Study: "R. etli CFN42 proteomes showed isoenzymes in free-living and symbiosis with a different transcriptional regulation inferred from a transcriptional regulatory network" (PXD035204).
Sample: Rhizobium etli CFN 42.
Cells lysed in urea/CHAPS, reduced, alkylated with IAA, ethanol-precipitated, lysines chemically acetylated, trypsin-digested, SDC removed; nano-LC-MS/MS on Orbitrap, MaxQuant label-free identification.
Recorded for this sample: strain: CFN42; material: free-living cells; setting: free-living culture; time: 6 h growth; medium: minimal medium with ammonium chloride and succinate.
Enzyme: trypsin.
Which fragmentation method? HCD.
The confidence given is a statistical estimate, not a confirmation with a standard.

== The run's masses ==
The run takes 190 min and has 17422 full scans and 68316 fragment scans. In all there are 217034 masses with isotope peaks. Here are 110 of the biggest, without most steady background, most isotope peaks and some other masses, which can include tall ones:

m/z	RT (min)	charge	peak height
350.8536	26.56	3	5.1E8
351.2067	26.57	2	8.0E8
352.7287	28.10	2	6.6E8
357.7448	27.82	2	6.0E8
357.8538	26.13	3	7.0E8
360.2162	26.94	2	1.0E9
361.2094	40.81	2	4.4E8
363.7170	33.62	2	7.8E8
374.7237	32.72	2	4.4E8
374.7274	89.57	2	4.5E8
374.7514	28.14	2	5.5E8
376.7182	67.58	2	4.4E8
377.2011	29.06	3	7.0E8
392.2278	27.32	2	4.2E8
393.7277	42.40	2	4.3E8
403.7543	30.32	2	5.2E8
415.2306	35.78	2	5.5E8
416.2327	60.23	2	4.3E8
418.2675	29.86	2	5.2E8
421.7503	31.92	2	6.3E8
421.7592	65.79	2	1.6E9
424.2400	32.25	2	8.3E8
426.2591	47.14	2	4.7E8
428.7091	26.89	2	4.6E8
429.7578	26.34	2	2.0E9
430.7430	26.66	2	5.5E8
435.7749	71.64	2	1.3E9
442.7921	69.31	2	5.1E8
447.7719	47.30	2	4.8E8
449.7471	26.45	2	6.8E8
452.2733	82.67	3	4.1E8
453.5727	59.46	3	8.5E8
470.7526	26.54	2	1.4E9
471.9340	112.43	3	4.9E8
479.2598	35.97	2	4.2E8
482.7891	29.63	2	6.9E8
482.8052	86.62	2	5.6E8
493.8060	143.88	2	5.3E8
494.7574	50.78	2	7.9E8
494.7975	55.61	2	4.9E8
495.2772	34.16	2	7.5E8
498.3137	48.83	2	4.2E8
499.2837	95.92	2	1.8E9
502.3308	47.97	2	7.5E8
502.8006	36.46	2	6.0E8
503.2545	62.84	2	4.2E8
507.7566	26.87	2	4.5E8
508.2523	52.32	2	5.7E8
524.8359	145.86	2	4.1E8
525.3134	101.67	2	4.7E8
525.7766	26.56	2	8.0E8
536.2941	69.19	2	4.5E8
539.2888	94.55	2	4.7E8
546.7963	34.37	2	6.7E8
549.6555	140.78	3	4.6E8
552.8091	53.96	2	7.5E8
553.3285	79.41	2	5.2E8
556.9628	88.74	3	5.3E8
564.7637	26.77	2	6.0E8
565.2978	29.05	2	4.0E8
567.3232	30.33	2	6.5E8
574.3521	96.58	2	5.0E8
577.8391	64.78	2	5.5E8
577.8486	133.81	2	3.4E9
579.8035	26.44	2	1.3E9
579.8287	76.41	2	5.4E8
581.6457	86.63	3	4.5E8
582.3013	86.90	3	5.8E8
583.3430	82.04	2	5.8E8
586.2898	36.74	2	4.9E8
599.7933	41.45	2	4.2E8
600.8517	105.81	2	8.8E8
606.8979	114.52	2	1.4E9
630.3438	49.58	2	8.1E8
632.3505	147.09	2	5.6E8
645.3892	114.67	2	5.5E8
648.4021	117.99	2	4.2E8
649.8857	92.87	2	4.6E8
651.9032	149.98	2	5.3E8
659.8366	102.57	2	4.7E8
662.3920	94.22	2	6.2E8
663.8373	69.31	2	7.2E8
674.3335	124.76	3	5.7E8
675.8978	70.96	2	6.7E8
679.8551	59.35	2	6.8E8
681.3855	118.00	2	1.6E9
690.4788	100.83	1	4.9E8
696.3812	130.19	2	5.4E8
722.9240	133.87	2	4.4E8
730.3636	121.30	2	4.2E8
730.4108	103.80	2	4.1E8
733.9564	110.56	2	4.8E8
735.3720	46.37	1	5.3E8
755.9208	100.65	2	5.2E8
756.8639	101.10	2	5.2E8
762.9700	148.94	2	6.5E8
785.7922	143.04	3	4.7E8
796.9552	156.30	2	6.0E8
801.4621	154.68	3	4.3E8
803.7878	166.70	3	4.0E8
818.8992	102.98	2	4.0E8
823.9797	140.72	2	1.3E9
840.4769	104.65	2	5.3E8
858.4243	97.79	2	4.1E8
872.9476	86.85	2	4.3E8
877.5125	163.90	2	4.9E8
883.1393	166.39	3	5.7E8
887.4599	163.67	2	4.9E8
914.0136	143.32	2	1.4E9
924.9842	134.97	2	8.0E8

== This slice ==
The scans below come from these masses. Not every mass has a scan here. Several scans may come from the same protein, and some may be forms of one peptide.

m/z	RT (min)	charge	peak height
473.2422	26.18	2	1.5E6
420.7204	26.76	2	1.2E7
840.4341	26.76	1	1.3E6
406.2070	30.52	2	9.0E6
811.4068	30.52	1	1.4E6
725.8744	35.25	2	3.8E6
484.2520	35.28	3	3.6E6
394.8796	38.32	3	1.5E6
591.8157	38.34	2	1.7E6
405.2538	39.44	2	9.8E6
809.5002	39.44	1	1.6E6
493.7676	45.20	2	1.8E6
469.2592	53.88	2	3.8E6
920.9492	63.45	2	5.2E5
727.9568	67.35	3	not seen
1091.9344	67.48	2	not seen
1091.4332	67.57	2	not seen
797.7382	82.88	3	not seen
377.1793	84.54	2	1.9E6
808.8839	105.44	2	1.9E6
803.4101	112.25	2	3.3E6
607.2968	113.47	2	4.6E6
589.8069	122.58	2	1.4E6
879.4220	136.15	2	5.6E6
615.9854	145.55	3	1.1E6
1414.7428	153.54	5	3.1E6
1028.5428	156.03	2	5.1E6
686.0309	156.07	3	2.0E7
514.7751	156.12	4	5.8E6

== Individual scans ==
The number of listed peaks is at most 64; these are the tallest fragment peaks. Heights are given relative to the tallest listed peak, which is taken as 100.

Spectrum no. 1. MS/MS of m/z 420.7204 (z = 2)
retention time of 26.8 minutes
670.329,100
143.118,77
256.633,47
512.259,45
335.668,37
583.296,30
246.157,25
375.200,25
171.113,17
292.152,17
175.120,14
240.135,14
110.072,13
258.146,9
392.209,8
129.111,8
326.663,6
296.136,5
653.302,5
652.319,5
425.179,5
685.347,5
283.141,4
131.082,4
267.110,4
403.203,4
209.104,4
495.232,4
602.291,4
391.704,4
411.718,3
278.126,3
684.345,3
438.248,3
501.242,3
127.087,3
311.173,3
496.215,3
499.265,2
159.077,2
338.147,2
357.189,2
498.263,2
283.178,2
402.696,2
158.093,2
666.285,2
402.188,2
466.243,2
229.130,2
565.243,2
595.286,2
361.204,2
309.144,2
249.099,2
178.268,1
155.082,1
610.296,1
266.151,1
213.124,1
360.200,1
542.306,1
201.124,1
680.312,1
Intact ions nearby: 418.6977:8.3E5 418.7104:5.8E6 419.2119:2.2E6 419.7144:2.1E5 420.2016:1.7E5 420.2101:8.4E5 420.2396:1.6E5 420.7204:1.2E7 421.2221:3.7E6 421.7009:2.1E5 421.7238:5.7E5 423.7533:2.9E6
Ranking:
1. GLSAHEAR	near certain
From: Probable heat resistant agglutinin 1 protein (RHE_CH03456, Q2K4M4)
Assigned peaks: 110.072: imm(H); 131.082: internal SA-CO; 143.118: a2; 158.093: y1-NH3; 159.077: internal SA; 171.113: b2; 175.120: y1; 201.124: internal LS; 209.104: internal AH; 229.130: y2-NH3; 240.135: b3-H2O; 246.157: y2; 249.099: internal HE-H2O; 256.633: y4^2; 258.146: b3; 267.110: internal HE; 278.126: internal SAH-H2O; 292.152: y5^2; 296.136: internal SAH; 311.173: b4-H2O; 326.663: y6-H2O^2; 335.668: y6^2; 338.147: internal AHE; 357.189: y3-H2O; 375.200: y3; 392.209: y7^2; 411.718: precursor-H2O^2; 425.179: internal SAHE; 438.248: a5; 466.243: b5; 495.232: y4-NH3; 512.259: y4; 583.296: y5; 595.286: b6; 652.319: y6-H2O; 653.302: y6-NH3; 670.329: y6

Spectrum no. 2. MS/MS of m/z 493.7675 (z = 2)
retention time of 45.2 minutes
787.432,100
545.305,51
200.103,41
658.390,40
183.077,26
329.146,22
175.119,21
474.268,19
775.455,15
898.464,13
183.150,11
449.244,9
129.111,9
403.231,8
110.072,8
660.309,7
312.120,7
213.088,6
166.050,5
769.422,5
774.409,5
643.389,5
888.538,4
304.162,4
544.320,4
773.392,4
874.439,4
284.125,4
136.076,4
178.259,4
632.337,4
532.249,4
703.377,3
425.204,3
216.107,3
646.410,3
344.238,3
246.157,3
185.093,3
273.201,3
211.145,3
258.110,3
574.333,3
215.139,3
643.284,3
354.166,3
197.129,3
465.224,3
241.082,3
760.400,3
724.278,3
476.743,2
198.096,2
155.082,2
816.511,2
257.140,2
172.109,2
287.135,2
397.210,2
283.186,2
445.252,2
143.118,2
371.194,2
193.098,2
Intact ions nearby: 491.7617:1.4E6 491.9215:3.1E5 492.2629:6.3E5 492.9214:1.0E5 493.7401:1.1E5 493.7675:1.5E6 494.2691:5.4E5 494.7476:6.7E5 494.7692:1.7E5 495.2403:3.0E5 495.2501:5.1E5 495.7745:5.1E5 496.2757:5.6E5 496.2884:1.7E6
Ranking:
1. AQEIAAVER	near certain
From: Uncharacterized protein (RHE_CH01973, Q2K8S8)
Assigned peaks: 172.109: a2; 175.119: y1; 183.077: b2-NH3; 200.103: b2; 258.110: internal QE; 287.135: y2-NH3; 304.162: y2; 312.120: b3-NH3; 329.146: b3; 371.194: internal QEI; 403.231: y3; 425.204: b4-NH3; 449.244: y8-H2O^2; 474.268: y4; 545.305: y5; 658.390: y6; 769.422: y7-H2O; 787.432: y7; 898.464: y8-NH3

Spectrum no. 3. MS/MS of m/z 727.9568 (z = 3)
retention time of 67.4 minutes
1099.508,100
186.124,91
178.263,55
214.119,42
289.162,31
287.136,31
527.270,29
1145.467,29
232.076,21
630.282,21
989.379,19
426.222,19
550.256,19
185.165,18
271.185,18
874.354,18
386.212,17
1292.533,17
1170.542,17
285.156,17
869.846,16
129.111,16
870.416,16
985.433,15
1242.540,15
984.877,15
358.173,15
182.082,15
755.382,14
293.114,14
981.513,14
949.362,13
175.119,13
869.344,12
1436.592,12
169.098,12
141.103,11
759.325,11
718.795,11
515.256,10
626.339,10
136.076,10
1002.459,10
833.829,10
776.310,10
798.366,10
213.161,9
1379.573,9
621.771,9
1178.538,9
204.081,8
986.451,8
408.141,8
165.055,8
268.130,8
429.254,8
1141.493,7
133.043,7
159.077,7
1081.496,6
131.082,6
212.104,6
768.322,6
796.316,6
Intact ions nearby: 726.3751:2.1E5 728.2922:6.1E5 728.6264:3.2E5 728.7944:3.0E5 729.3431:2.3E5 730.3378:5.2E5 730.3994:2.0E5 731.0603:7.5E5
Ranking:
1. NVAC[Carbamidomethyl]ADDGSFC[Carbamidomethyl]DDEVTHGGR	near certain
From: Probable heat resistant agglutinin 1 protein (RHE_CH03456, Q2K4M4)
Assigned peaks: 133.043: imm(C(cam)); 175.119: y1; 186.124: a2; 204.081: internal AC[Carbamidomethyl]-CO; 214.119: b2; 232.076: internal AC[Carbamidomethyl]; 268.130: b3-NH3; 285.156: b3; 289.162: y3; 426.222: y4; 527.270: y5; 626.339: y6; 718.795: y13^2; 755.382: y7; 776.310: y14^2; 833.829: y15^2; 869.344: y16^2; 869.846: y16^2 M+1; 870.416: y8; 949.362: y17^2; 984.877: y18^2; 985.433: y9; 1145.467: y10; 1292.533: y11; 1379.573: y12; 1436.592: y13
Likely also present: TGQAPGFSYTDANK (2+, m/z 728.84): 159.077: b2; 287.136: b3; 358.173: b4; 798.366: y7; 1002.459: y9; 1099.508: y10; 1170.542: y11

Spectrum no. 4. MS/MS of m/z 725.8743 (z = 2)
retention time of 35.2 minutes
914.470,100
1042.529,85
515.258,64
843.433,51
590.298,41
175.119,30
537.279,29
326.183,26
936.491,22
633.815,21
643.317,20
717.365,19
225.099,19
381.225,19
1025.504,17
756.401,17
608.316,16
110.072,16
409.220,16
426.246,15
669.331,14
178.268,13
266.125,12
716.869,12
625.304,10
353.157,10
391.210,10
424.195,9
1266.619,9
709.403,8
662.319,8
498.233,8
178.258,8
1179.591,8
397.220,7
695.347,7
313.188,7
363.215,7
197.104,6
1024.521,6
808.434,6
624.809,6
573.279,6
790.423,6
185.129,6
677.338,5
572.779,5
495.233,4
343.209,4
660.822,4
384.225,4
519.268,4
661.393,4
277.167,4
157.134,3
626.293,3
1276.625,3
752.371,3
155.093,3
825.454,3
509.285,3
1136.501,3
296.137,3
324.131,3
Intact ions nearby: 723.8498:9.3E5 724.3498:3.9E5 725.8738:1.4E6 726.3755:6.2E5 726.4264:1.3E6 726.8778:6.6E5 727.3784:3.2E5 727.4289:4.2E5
Ranking:
1. IASHQASLQPQDR	near certain
From: Hypothetical conserved protein (RHE_CH01016, Q2KBG0)
Assigned peaks: 110.072: imm(H); 157.134: a2; 175.119: y1; 185.129: b2; 197.104: internal SH-CO; 225.099: internal SH; 266.125: internal HQ; 296.137: internal ASH; 353.157: internal SHQ; 381.225: a4; 391.210: b4-H2O; 409.220: b4; 424.195: internal ASHQ; 498.233: y4-NH3; 509.285: a5; 515.258: y4; 519.268: b5-H2O; 537.279: b5; 590.298: y10^2; 608.316: b6; 624.809: y11-H2O^2; 625.304: y5-H2O; 626.293: y5-NH3; 633.815: y11^2; 643.317: y5; 660.822: y12-NH3^2; 669.331: y12^2; 677.338: b7-H2O; 695.347: b7; 716.869: precursor-H2O^2; 717.365: precursor-NH3^2; 756.401: y6; 790.423: b8-H2O; 808.434: b8; 843.433: y7; 914.470: y8; 936.491: b9; 1024.521: y9-H2O; 1025.504: y9-NH3; 1042.529: y9; 1179.591: y10; 1266.619: y11; 1276.625: b12

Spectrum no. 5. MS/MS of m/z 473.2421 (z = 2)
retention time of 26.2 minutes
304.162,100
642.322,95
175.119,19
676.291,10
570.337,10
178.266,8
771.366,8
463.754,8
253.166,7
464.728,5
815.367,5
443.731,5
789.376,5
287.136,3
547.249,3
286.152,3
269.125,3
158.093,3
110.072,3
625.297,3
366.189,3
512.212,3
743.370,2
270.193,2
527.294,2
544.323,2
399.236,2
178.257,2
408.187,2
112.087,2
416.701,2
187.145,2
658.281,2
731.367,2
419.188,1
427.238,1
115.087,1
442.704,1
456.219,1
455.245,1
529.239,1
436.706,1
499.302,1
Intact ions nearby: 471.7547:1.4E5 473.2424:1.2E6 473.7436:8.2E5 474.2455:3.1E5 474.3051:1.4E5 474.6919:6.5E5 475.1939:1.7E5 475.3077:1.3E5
Ranking:
1. IREQDER	near certain
From: Uncharacterized protein (RHE_CH01973, Q2K8S8)
Assigned peaks: 112.087: imm(R-NH3); 158.093: y1-NH3; 175.119: y1; 253.166: b2-NH3; 270.193: b2; 286.152: y2-H2O; 287.136: y2-NH3; 304.162: y2; 399.236: b3; 408.187: y6-NH3^2; 416.701: y6^2; 419.188: y3; 464.728: precursor-NH3^2; 499.302: a4; 527.294: b4; 529.239: y4-H2O; 547.249: y4; 625.297: b5-NH3; 642.322: b5; 658.281: y5-H2O; 676.291: y5; 743.370: a6; 771.366: b6; 815.367: y6-NH3

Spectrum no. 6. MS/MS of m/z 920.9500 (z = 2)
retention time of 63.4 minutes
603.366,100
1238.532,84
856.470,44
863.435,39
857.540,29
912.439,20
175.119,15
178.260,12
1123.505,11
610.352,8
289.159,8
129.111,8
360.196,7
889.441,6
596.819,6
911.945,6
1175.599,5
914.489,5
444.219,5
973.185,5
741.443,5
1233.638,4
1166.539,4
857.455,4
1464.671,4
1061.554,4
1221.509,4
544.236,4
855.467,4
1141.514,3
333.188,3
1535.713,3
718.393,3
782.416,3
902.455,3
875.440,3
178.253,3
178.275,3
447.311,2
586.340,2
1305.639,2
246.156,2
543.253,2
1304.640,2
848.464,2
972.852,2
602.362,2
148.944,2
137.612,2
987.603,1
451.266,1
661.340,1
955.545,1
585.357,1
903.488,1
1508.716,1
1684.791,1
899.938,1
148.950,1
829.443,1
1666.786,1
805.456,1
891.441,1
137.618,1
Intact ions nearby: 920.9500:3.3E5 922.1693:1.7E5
Ranking: unassigned

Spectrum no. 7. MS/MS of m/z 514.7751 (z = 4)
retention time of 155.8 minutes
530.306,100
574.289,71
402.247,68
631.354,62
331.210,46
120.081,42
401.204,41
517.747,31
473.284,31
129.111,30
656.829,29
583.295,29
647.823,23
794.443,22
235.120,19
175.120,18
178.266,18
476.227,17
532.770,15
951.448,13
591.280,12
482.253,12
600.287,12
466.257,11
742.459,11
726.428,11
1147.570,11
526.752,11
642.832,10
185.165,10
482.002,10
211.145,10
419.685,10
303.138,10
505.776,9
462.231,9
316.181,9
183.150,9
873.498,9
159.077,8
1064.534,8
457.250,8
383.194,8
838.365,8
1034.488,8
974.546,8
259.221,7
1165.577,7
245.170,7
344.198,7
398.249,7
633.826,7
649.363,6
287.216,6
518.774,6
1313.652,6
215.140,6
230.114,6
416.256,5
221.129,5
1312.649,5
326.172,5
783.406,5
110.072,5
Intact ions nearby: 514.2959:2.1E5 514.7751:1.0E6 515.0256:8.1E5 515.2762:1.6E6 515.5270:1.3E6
Ranking:
1. LPGDHHFFITFLTGAAGVR	near certain
From: Hypothetical conserved protein (RHE_CH02800, Q2K6G7)
Assigned peaks: 110.072: imm(H); 120.081: imm(F); 159.077: internal TG; 175.120: y1; 183.150: a2; 211.145: b2; 215.140: internal IT; 230.114: internal TGA; 316.181: y7^2; 331.210: y3; 383.194: b4; 402.247: y4; 473.284: y5; 476.227: b8^2; 530.306: y6; 532.770: b9^2; 574.289: b10-H2O^2; 583.295: b10^2; 631.354: y7; 647.823: b11-H2O^2; 656.829: b11^2; 726.428: y8-H2O; 783.406: b14-H2O^2; 873.498: y9-H2O; 951.448: b8; 974.546: y10-H2O; 1064.534: b9; 1147.570: b10-H2O; 1165.577: b10; 1312.649: b11; 1313.652: b11 M+1

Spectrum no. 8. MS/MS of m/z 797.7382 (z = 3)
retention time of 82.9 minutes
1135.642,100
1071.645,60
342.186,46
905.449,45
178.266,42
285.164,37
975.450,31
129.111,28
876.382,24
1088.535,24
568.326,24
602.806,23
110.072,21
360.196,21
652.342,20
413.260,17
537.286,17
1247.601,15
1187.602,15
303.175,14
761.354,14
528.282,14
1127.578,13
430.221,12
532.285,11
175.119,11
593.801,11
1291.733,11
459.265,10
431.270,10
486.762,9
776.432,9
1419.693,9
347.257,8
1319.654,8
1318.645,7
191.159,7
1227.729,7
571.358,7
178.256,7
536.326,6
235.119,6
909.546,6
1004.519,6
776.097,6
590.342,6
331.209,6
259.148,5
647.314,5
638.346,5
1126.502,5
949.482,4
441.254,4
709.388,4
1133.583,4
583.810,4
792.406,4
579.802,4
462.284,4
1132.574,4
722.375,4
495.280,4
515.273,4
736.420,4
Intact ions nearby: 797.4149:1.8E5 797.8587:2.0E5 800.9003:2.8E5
Ranking:
1. HPARPYHLTMVIVDNDAAGSAR	near certain
From: Glycosyltransferase protein (pssC, Q2K599)
Assigned peaks: 110.072: imm(H); 175.119: y1; 235.119: b2; 430.221: b7^2; 486.762: b8^2; 528.282: b9-H2O^2; 532.285: y6; 537.286: b9^2; 593.801: b10-H2O^2; 602.806: b10^2; 647.314: y7; 652.342: b11^2; 722.375: b6; 761.354: y8; 876.382: y9; 975.450: y10; 1088.535: y11; 1127.578: y21^2; 1187.602: y12; 1318.645: y13; 1319.654: y13 M+1; 1419.693: y14

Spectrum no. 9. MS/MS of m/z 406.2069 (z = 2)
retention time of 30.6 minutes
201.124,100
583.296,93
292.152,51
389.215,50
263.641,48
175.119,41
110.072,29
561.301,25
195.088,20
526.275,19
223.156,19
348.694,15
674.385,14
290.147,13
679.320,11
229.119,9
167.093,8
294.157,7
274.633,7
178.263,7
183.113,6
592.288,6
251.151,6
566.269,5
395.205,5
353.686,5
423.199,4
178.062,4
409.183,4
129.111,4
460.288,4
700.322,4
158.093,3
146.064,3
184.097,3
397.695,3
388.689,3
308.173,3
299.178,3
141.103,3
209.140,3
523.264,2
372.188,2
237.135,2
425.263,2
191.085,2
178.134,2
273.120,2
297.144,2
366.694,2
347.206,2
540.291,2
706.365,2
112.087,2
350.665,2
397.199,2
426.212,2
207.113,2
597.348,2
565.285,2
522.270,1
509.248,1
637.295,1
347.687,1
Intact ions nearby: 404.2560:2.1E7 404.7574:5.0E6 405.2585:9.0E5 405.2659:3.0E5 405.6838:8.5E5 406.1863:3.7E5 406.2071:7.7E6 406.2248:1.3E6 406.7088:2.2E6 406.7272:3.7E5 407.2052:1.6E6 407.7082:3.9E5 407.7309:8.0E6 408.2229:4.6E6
Ranking:
1. DLGHVDR	near certain
From: Hypothetical conserved protein (RHE_CH00244, Q2KDL9)
Assigned peaks: 110.072: imm(H); 112.087: imm(R-NH3); 158.093: y1-NH3; 167.093: internal GH-CO; 175.119: y1; 195.088: internal GH; 201.124: a2; 209.140: internal HV-CO; 229.119: b2; 237.135: internal HV; 263.641: y4^2; 273.120: y2-NH3; 290.147: y2; 292.152: y5^2; 294.157: internal GHV; 308.173: internal LGH; 348.694: y6^2; 372.188: y3-NH3; 389.215: y3; 395.205: a4; 397.199: precursor-H2O^2; 397.695: precursor-NH3^2; 409.183: internal GHVD; 423.199: b4; 509.248: y4-NH3; 522.270: b5; 526.275: y4; 565.285: y5-H2O; 566.269: y5-NH3; 583.296: y5; 637.295: b6

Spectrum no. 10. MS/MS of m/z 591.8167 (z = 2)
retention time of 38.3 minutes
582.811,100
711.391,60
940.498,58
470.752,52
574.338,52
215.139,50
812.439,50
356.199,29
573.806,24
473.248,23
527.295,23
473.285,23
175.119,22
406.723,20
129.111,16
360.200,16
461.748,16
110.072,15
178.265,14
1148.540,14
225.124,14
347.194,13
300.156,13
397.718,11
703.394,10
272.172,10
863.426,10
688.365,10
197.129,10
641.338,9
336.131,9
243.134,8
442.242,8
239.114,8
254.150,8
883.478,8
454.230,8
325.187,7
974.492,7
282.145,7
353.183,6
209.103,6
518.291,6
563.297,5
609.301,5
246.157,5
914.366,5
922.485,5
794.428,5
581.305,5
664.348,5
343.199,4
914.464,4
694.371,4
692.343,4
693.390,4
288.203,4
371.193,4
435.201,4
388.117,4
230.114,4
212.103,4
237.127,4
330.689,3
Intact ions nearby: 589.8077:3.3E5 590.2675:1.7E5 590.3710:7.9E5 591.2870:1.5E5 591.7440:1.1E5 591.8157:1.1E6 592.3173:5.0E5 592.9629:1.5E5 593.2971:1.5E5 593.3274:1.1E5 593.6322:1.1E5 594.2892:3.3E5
Ranking:
1. ELGATHTINAR	near certain
From: Probable aryl-alcohol dehydrogenase protein (RHE_PD00126, Q8KL43)
Assigned peaks: 110.072: imm(H); 175.119: y1; 212.103: internal GAT-H2O; 215.139: a2; 225.124: b2-H2O; 230.114: internal GAT; 239.114: internal TH; 243.134: b2; 246.157: y2; 282.145: b3-H2O; 300.156: b3; 343.199: a4; 347.194: y6-H2O^2; 353.183: b4-H2O; 356.199: y6^2; 360.200: y3; 371.193: b4; 397.718: y7-H2O^2; 406.723: y7^2; 442.242: y8^2; 454.230: b5-H2O; 461.748: y9-H2O^2; 470.752: y9^2; 473.285: y4; 518.291: y10-H2O^2; 527.295: y10^2; 581.305: a6; 582.811: precursor-H2O^2; 609.301: b6; 692.343: b7-H2O; 694.371: y6-NH3; 711.391: y6; 794.428: y7-H2O; 812.439: y7; 883.478: y8; 922.485: y9-H2O; 940.498: y9

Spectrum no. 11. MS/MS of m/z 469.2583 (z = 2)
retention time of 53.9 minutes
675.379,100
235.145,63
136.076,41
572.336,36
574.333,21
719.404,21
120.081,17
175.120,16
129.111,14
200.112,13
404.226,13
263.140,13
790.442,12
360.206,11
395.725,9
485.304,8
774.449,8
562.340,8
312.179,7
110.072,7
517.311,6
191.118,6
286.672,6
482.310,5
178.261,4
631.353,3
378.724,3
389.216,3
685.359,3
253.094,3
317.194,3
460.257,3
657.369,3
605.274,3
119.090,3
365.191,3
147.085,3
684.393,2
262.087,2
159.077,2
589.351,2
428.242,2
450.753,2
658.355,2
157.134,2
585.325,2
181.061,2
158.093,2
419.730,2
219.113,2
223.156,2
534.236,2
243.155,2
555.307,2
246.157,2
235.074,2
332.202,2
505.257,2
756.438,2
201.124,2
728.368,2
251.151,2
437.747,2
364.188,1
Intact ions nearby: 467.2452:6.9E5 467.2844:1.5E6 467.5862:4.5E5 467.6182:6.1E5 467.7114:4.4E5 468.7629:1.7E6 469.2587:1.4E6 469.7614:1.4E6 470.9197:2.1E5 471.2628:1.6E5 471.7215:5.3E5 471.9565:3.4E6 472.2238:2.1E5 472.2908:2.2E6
Ranking:
1. YVTGLSAAR	near certain
From: Inner membrane protein YedI (NXC12_CH02657, A0AAN1BHT8)
Assigned peaks: 136.076: imm(Y); 158.093: y1-NH3; 159.077: internal TG; 175.120: y1; 201.124: internal VT; 235.145: a2; 246.157: y2; 263.140: b2; 317.194: y3; 364.188: b3; 378.724: y8-H2O^2; 404.226: y4; 460.257: precursor-H2O^2; 517.311: y5; 574.333: y6; 657.369: y7-H2O; 658.355: y7-NH3; 675.379: y7; 756.438: y8-H2O; 774.449: y8

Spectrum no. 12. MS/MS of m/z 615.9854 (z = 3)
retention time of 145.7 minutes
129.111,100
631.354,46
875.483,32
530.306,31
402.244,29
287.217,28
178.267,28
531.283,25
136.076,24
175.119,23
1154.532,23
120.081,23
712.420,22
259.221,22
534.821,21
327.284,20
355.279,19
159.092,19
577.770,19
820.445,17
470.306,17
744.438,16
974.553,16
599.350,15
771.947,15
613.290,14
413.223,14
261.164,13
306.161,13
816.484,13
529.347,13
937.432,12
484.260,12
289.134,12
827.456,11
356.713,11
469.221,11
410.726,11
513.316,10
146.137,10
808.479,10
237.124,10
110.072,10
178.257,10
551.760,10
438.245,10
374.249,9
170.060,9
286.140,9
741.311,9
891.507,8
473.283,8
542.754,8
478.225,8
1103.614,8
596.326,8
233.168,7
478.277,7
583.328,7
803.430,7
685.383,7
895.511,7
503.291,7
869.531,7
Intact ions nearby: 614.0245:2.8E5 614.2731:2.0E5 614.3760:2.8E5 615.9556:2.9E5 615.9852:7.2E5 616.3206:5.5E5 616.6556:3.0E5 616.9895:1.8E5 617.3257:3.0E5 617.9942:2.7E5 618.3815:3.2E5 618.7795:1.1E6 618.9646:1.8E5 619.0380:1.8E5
Relative to scan 7, the neutral mass is about 210.14 Da lighter. Shared peaks include that scan's y1, y4, y5, y6 and y7. Shifted by that mass, divided by the ion's charge: scan 7's b8 to 741.311 (b6 here), b10^2 to 478.225 (b8^2 here), b11^2 to 551.760 (b9^2 here).
Ranking:
1. GDHHFFITFLTGAAGVR	near certain
From: Hypothetical conserved protein (RHE_CH02800, Q2K6G7)
Assigned peaks: 110.072: imm(H); 120.081: imm(F); 175.119: y1; 402.244: y4; 469.221: b8-H2O^2; 473.283: y5; 478.225: b8^2; 530.306: y6; 542.754: b9-H2O^2; 551.760: b9^2; 631.354: y7; 741.311: b6; 744.438: y8; 891.507: y9; 937.432: b8-H2O; 974.553: y10-H2O

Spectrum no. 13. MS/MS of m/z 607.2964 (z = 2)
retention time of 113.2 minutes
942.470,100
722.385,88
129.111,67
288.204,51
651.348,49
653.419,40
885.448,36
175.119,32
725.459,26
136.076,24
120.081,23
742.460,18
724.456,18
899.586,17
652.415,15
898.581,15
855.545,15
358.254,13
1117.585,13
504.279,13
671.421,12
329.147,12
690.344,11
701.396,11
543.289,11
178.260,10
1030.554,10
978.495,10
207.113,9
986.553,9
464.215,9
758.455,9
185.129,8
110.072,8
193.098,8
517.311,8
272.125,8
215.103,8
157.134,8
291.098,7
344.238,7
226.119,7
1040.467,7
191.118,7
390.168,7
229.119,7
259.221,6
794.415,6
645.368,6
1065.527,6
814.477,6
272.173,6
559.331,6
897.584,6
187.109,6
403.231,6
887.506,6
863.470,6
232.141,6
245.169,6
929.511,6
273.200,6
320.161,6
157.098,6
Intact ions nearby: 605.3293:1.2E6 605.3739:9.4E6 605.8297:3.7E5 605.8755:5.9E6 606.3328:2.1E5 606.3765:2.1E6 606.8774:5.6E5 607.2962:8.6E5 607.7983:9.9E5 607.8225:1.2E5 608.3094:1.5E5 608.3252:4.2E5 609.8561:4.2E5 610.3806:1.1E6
Ranking:
1. GDVGYAFTDLR	near certain
From: Probable heat resistant agglutinin 1 protein (RHE_CH03456, Q2K4M4)
Assigned peaks: 120.081: imm(F); 136.076: imm(Y); 157.098: internal VG; 175.119: y1; 187.109: internal DV-CO; 215.103: internal DV; 229.119: internal DL; 272.125: b3; 288.204: y2; 320.161: internal VGY; 329.147: b4; 403.231: y3; 504.279: y4; 651.348: y5; 722.385: y6; 885.448: y7; 942.470: y8

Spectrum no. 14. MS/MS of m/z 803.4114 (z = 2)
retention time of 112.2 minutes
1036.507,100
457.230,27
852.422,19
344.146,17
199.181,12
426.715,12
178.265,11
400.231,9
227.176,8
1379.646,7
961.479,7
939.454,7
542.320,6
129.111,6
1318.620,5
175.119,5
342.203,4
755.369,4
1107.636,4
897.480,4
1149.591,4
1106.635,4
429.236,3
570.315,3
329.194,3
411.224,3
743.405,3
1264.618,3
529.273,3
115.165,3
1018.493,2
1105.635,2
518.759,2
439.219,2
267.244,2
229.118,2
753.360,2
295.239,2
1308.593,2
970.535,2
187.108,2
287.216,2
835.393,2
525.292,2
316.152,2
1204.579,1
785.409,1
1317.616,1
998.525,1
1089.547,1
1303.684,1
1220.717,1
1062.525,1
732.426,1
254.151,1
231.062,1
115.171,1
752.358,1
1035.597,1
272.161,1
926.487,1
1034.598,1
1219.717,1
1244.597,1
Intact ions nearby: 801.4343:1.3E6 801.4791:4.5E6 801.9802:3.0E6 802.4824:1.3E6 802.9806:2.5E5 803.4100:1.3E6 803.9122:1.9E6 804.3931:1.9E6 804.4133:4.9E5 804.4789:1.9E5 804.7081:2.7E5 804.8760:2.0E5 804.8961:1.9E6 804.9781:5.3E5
Ranking:
1. LIDDLPSPPEEPQR	near certain
From: Hypothetical conserved protein (RHE_CH01016, Q2KBG0)
Assigned peaks: 175.119: y1; 199.181: a2; 227.176: b2; 229.118: internal ID; 231.062: internal DD; 342.203: b3; 344.146: internal IDD; 400.231: y3; 426.715: y7^2; 429.236: a4; 439.219: b4-H2O; 457.230: b4; 518.759: y9^2; 529.273: y4; 542.320: a5; 570.315: b5; 755.369: y6; 835.393: y7-NH3; 852.422: y7; 939.454: y8; 1018.493: y9-H2O; 1036.507: y9; 1149.591: y10; 1264.618: y11; 1379.646: y12

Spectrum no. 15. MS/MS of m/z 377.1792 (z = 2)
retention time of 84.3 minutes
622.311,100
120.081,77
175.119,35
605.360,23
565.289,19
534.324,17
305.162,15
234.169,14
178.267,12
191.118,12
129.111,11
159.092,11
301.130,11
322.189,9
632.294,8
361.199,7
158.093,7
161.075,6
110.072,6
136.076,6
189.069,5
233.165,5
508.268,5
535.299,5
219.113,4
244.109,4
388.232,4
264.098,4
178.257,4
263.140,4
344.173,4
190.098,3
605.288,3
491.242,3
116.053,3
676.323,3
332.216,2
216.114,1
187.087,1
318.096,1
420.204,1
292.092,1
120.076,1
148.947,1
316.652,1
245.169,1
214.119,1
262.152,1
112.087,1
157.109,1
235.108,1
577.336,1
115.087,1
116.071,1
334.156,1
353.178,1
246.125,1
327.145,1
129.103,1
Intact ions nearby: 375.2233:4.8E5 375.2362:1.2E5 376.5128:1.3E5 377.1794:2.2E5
Ranking: no reliable match

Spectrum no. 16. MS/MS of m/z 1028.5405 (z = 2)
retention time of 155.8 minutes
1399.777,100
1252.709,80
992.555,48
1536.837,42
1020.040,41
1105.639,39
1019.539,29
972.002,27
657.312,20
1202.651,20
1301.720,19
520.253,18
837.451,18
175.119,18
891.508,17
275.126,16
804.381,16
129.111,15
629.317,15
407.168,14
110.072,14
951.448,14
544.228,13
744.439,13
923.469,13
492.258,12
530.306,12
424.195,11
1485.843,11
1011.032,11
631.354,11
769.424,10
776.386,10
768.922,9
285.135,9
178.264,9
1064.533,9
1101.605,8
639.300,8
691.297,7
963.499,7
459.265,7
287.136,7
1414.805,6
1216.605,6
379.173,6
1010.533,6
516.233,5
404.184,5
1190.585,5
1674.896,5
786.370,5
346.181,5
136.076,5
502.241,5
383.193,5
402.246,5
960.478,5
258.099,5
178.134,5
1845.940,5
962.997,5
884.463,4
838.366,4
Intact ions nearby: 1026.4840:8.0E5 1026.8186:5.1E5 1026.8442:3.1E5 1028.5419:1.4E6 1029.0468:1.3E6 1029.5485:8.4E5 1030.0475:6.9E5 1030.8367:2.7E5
Same neutral mass as scan 7, at another charge and at about the same time. The peaks in common include that scan's b4, b8, b9, y1, y4, y6 and y7.
Ranking:
1. LPGDHHFFITFLTGAAGVR	near certain
From: Hypothetical conserved protein (RHE_CH02800, Q2K6G7)
Assigned peaks: 110.072: imm(H); 175.119: y1; 275.126: internal HH; 285.135: internal HF; 383.193: b4; 402.246: y4; 407.168: internal PGDH; 492.258: a5; 502.241: b5-H2O; 520.253: b5; 530.306: y6; 544.228: internal PGDHH; 629.317: a6; 631.354: y7; 639.300: b6-H2O; 657.312: b6; 691.297: internal PGDHHF; 744.439: y8; 768.922: y14^2; 769.424: y14^2 M+1; 776.386: a7; 786.370: b7-H2O; 804.381: b7; 837.451: y15^2; 891.508: y9; 923.469: y17^2; 951.448: b8; 962.997: y18-H2O^2; 963.499: y18-H2O^2 M+1; 972.002: y18^2; 992.555: y10; 1019.539: precursor-H2O^2; 1020.040: precursor-NH3^2; 1064.533: b9; 1105.639: y11; 1252.709: y12; 1399.777: y13; 1536.837: y14; 1845.940: y17

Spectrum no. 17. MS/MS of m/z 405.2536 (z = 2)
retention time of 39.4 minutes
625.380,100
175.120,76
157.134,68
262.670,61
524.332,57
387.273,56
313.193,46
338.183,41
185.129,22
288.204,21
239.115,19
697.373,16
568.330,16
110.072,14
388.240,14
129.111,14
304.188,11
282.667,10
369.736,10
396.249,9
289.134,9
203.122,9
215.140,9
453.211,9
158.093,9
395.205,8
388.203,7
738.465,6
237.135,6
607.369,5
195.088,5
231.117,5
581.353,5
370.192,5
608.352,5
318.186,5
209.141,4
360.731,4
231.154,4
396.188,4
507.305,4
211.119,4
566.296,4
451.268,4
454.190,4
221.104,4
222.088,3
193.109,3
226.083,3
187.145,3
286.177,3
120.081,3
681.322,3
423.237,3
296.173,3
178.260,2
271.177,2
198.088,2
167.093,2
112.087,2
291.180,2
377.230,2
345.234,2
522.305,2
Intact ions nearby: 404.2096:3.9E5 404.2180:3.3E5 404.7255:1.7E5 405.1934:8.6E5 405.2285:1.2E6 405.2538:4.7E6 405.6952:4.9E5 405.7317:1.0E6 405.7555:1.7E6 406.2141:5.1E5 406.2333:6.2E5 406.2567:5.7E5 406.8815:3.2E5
Ranking:
1. ALTHVLR	near certain
From: Glycosyltransferase protein (pssC, Q2K599)
Assigned peaks: 110.072: imm(H); 112.087: imm(R-NH3); 157.134: a2; 158.093: y1-NH3; 175.120: y1; 185.129: b2; 187.145: internal LT-CO; 209.141: internal HV-CO; 211.119: internal TH-CO; 215.140: internal LT; 221.104: internal TH-H2O; 237.135: internal HV; 239.115: internal TH; 262.670: y4^2; 271.177: y2-NH3; 286.177: b3; 288.204: y2; 304.188: y5-H2O^2; 313.193: y5^2; 338.183: internal THV; 360.731: y6-H2O^2; 369.736: y6^2; 387.273: y3; 396.249: precursor-H2O^2; 423.237: b4; 451.268: internal LTHV; 507.305: y4-NH3; 522.305: b5; 524.332: y4; 607.369: y5-H2O; 608.352: y5-NH3; 625.380: y5; 738.465: y6

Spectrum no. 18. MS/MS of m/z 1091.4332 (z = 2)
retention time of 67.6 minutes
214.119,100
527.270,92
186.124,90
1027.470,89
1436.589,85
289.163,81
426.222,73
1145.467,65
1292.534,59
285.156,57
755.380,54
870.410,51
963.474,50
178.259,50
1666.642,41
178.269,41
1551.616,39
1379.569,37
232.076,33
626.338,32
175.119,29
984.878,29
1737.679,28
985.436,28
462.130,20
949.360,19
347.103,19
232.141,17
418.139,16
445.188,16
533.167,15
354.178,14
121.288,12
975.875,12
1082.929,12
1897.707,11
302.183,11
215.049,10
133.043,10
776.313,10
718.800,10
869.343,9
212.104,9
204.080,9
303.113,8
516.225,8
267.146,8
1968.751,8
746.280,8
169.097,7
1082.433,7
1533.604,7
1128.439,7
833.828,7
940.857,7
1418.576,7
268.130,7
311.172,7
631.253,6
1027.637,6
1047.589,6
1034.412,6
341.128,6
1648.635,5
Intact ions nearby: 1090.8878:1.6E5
The same neutral mass as scan 3, at another charge and at about the same time. Recurring here: that scan's y12, y13, y13^2, y14^2, y15^2, y16^2, y17^2 and y18^2.
Ranking:
1. NVAC[Carbamidomethyl]ADDGSFC[Carbamidomethyl]DDEVTHGGR	near certain
From: Probable heat resistant agglutinin 1 protein (RHE_CH03456, Q2K4M4)
Assigned peaks: 133.043: imm(C(cam)); 175.119: y1; 186.124: a2; 204.080: internal AC[Carbamidomethyl]-CO; 214.119: b2; 232.076: internal AC[Carbamidomethyl]; 232.141: y2; 267.146: b3-H2O; 268.130: b3-NH3; 285.156: b3; 289.163: y3; 303.113: internal AC[Carbamidomethyl]A; 347.103: internal C[Carbamidomethyl]AD; 418.139: internal AC[Carbamidomethyl]AD; 426.222: y4; 445.188: b4; 462.130: internal C[Carbamidomethyl]ADD; 516.225: b5; 527.270: y5; 626.338: y6; 631.253: b6; 718.800: y13^2; 746.280: b7; 755.380: y7; 776.313: y14^2; 833.828: y15^2; 869.343: y16^2; 870.410: y8; 949.360: y17^2; 975.875: b18^2; 984.878: y18^2; 985.436: y9; 1034.412: y19^2; 1082.433: precursor-H2O^2; 1082.929: precursor-NH3^2; 1128.439: y10-NH3; 1145.467: y10; 1292.534: y11; 1379.569: y12; 1418.576: y13-H2O; 1436.589: y13; 1533.604: y14-H2O; 1551.616: y14; 1648.635: y15-H2O; 1666.642: y15; 1737.679: y16; 1897.707: y17; 1968.751: y18

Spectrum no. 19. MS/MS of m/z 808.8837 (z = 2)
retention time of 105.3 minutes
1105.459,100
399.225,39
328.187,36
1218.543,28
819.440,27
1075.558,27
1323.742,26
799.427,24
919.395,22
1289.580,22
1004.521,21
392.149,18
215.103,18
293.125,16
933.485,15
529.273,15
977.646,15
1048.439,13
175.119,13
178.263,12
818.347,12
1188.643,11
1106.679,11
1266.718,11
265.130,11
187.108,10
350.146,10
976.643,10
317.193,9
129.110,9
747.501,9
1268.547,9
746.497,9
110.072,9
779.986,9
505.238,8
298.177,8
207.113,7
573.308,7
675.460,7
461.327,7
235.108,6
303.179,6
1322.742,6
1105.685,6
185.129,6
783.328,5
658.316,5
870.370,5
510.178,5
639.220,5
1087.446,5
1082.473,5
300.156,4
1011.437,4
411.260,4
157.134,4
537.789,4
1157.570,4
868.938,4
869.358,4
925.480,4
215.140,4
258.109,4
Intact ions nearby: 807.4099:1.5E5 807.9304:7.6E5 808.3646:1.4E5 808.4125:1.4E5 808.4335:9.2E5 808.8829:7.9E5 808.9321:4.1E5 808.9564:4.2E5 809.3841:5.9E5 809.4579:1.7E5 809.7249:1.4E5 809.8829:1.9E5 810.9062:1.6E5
Ranking:
1. DVIAIGETC[Carbamidomethyl]EPDAAR	near certain
From: Hypothetical conserved protein (RHE_PF00331, Q2JYW5)
Assigned peaks: 157.134: internal IA-CO; 175.119: y1; 185.129: internal IA; 187.108: a2; 215.103: b2; 258.109: internal DAA; 300.156: internal IGE; 317.193: y3; 328.187: b3; 399.225: b4; 529.273: y5; 658.316: y6; 799.427: b8; 818.347: y7; 919.395: y8; 1048.439: y9; 1087.446: y10-H2O; 1105.459: y10; 1218.543: y11; 1289.580: y12

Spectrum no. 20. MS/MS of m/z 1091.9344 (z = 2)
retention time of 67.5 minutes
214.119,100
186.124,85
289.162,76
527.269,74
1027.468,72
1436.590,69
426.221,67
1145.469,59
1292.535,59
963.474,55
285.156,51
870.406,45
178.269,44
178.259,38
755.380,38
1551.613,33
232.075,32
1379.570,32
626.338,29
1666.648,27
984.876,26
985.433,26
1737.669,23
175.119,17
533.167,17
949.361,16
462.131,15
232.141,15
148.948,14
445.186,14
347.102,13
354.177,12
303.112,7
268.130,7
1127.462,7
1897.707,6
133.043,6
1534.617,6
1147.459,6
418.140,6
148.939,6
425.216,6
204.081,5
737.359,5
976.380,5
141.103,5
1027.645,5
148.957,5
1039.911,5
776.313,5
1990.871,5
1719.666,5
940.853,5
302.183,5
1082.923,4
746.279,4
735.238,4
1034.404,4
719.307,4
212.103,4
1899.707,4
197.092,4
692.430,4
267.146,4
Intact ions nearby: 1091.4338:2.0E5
Ranking:
1. NVAC[Carbamidomethyl]ADDGSFC[Carbamidomethyl]DDEVTHGGR via the M+1 peak	near certain
From: Probable heat resistant agglutinin 1 protein (RHE_CH03456, Q2K4M4)
Assigned peaks: 133.043: imm(C(cam)); 175.119: y1; 186.124: a2; 197.092: b2-NH3; 204.081: internal AC[Carbamidomethyl]-CO; 214.119: b2; 232.075: internal AC[Carbamidomethyl]; 232.141: y2; 267.146: b3-H2O; 268.130: b3-NH3; 285.156: b3; 289.162: y3; 303.112: internal AC[Carbamidomethyl]A; 347.102: internal C[Carbamidomethyl]AD; 418.140: internal AC[Carbamidomethyl]AD; 426.221: y4; 445.186: b4; 462.131: internal C[Carbamidomethyl]ADD; 527.269: y5; 626.338: y6; 746.279: b7; 755.380: y7; 776.313: y14^2; 870.406: y8; 940.853: y17-NH3^2; 949.361: y17^2; 984.876: y18^2; 985.433: y9; 1034.404: y19^2; 1082.923: precursor-NH3^2; 1127.462: y10-H2O; 1145.469: y10; 1292.535: y11; 1379.570: y12; 1436.590: y13; 1551.613: y14; 1666.648: y15; 1719.666: y16-H2O; 1737.669: y16; 1897.707: y17

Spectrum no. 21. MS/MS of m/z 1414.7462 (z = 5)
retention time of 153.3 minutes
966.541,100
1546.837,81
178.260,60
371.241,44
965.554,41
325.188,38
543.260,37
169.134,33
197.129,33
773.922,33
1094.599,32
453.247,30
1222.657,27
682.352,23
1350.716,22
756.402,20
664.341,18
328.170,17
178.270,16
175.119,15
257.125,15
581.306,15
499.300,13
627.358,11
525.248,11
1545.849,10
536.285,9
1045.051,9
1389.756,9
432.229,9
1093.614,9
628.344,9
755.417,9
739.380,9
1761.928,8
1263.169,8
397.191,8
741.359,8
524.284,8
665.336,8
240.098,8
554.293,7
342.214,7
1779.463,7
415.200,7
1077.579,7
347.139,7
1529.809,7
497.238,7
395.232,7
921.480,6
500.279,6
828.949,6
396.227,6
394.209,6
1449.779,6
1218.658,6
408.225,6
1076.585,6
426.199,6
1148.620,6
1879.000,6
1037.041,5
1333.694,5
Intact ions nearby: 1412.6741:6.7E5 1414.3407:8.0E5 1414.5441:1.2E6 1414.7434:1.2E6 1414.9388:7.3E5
Ranking: unknown

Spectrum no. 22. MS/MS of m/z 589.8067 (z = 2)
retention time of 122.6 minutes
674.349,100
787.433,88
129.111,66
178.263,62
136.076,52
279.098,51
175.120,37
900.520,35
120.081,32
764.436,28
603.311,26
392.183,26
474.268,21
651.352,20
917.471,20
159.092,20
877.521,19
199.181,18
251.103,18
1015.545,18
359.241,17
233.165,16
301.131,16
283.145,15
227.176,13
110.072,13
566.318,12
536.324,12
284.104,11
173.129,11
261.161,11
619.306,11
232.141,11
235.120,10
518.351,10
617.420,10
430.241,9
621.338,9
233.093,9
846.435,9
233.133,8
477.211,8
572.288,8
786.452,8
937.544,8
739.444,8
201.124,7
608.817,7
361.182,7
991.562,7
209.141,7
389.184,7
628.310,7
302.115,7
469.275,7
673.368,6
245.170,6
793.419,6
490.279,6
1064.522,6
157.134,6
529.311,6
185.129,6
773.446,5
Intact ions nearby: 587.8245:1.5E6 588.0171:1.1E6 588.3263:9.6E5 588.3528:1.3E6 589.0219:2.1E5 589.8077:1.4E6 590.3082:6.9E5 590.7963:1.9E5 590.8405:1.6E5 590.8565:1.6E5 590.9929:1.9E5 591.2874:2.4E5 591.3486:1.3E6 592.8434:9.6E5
Ranking:
1. YDILAQ[Deamidated]DALR	near certain
From: Hypothetical conserved protein (RHE_CH02800, Q2K6G7)
Assigned peaks: 136.076: imm(Y); 157.134: internal LA-CO; 175.120: y1; 185.129: internal LA; 199.181: internal IL-CO; 227.176: internal IL; 251.103: a2; 279.098: b2; 359.241: y3; 392.183: b3; 474.268: y4; 603.311: y5; 674.349: y6; 787.433: y7; 900.520: y8; 1015.545: y9

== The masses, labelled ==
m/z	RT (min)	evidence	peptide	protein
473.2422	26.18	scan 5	IREQDER	Uncharacterized protein (Q2K8S8)
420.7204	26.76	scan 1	GLSAHEAR	Probable heat resistant agglutinin 1 protein (Q2K4M4)
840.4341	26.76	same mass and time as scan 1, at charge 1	GLSAHEAR	Probable heat resistant agglutinin 1 protein (Q2K4M4)
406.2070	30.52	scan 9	DLGHVDR	Hypothetical conserved protein (Q2KDL9)
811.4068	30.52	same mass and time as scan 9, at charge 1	DLGHVDR	Hypothetical conserved protein (Q2KDL9)
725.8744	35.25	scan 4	IASHQASLQPQDR	Hypothetical conserved protein (Q2KBG0)
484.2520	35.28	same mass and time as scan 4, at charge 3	IASHQASLQPQDR	Hypothetical conserved protein (Q2KBG0)
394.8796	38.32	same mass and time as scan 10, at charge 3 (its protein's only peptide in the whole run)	ELGATHTINAR	Probable aryl-alcohol dehydrogenase protein (Q8KL43) (rests on one peptide)
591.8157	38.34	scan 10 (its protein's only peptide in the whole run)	ELGATHTINAR	Probable aryl-alcohol dehydrogenase protein (Q8KL43) (rests on one peptide)
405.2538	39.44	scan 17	ALTHVLR	pssC
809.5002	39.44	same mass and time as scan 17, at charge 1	ALTHVLR	pssC
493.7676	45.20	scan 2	AQEIAAVER	Uncharacterized protein (Q2K8S8)
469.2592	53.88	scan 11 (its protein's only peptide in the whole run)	YVTGLSAAR	Inner membrane protein YedI (A0AAN1BHT8) (rests on one peptide)
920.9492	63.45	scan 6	unknown	-
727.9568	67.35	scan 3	NVAC[Carbamidomethyl]ADDGSFC[Carbamidomethyl]DDEVTHGGR	Probable heat resistant agglutinin 1 protein (Q2K4M4)
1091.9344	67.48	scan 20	NVAC[Carbamidomethyl]ADDGSFC[Carbamidomethyl]DDEVTHGGR via the M+1 peak	Probable heat resistant agglutinin 1 protein (Q2K4M4)
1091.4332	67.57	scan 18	NVAC[Carbamidomethyl]ADDGSFC[Carbamidomethyl]DDEVTHGGR	Probable heat resistant agglutinin 1 protein (Q2K4M4)
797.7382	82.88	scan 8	HPARPYHLTMVIVDNDAAGSAR	pssC
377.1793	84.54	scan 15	unknown	-
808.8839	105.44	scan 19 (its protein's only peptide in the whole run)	DVIAIGETC[Carbamidomethyl]EPDAAR	Hypothetical conserved protein (Q2JYW5) (rests on one peptide)
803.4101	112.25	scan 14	LIDDLPSPPEEPQR	Hypothetical conserved protein (Q2KBG0)
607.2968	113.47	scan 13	GDVGYAFTDLR	Probable heat resistant agglutinin 1 protein (Q2K4M4)
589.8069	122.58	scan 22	YDILAQ[Deamidated]DALR	Hypothetical conserved protein (Q2K6G7)
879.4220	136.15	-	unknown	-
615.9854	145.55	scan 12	GDHHFFITFLTGAAGVR	Hypothetical conserved protein (Q2K6G7)
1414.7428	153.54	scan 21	unknown	-
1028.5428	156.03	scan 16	LPGDHHFFITFLTGAAGVR	Hypothetical conserved protein (Q2K6G7)
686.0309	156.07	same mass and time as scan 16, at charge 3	LPGDHHFFITFLTGAAGVR	Hypothetical conserved protein (Q2K6G7)
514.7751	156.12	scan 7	LPGDHHFFITFLTGAAGVR	Hypothetical conserved protein (Q2K6G7)

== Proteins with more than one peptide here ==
- Scans 1, 3, 13, 18 and 20: 3 peptides of Probable heat resistant agglutinin 1 protein (RHE_CH03456, Q2K4M4). These scans cover residues 48-58, 172-191 and 242-249 of its 279 residues.
- Scans 2 and 5: 2 peptides of Uncharacterized protein (RHE_CH01973, Q2K8S8). These scans cover residues 77-92 of its 156 residues.
- Scans 4 and 14: 2 peptides of Hypothetical conserved protein (RHE_CH01016, Q2KBG0). These scans cover residues 89-101 and 147-160 of its 164 residues.
- Scans 7, 12, 16 and 22: 3 peptides of Hypothetical conserved protein (RHE_CH02800, Q2K6G7). These scans cover residues 8-17 and 33-51 of its 171 residues.
- Scans 8 and 17: 2 peptides of Glycosyltransferase protein (pssC, Q2K599). These scans cover residues 50-71 and 299-305 of its 327 residues.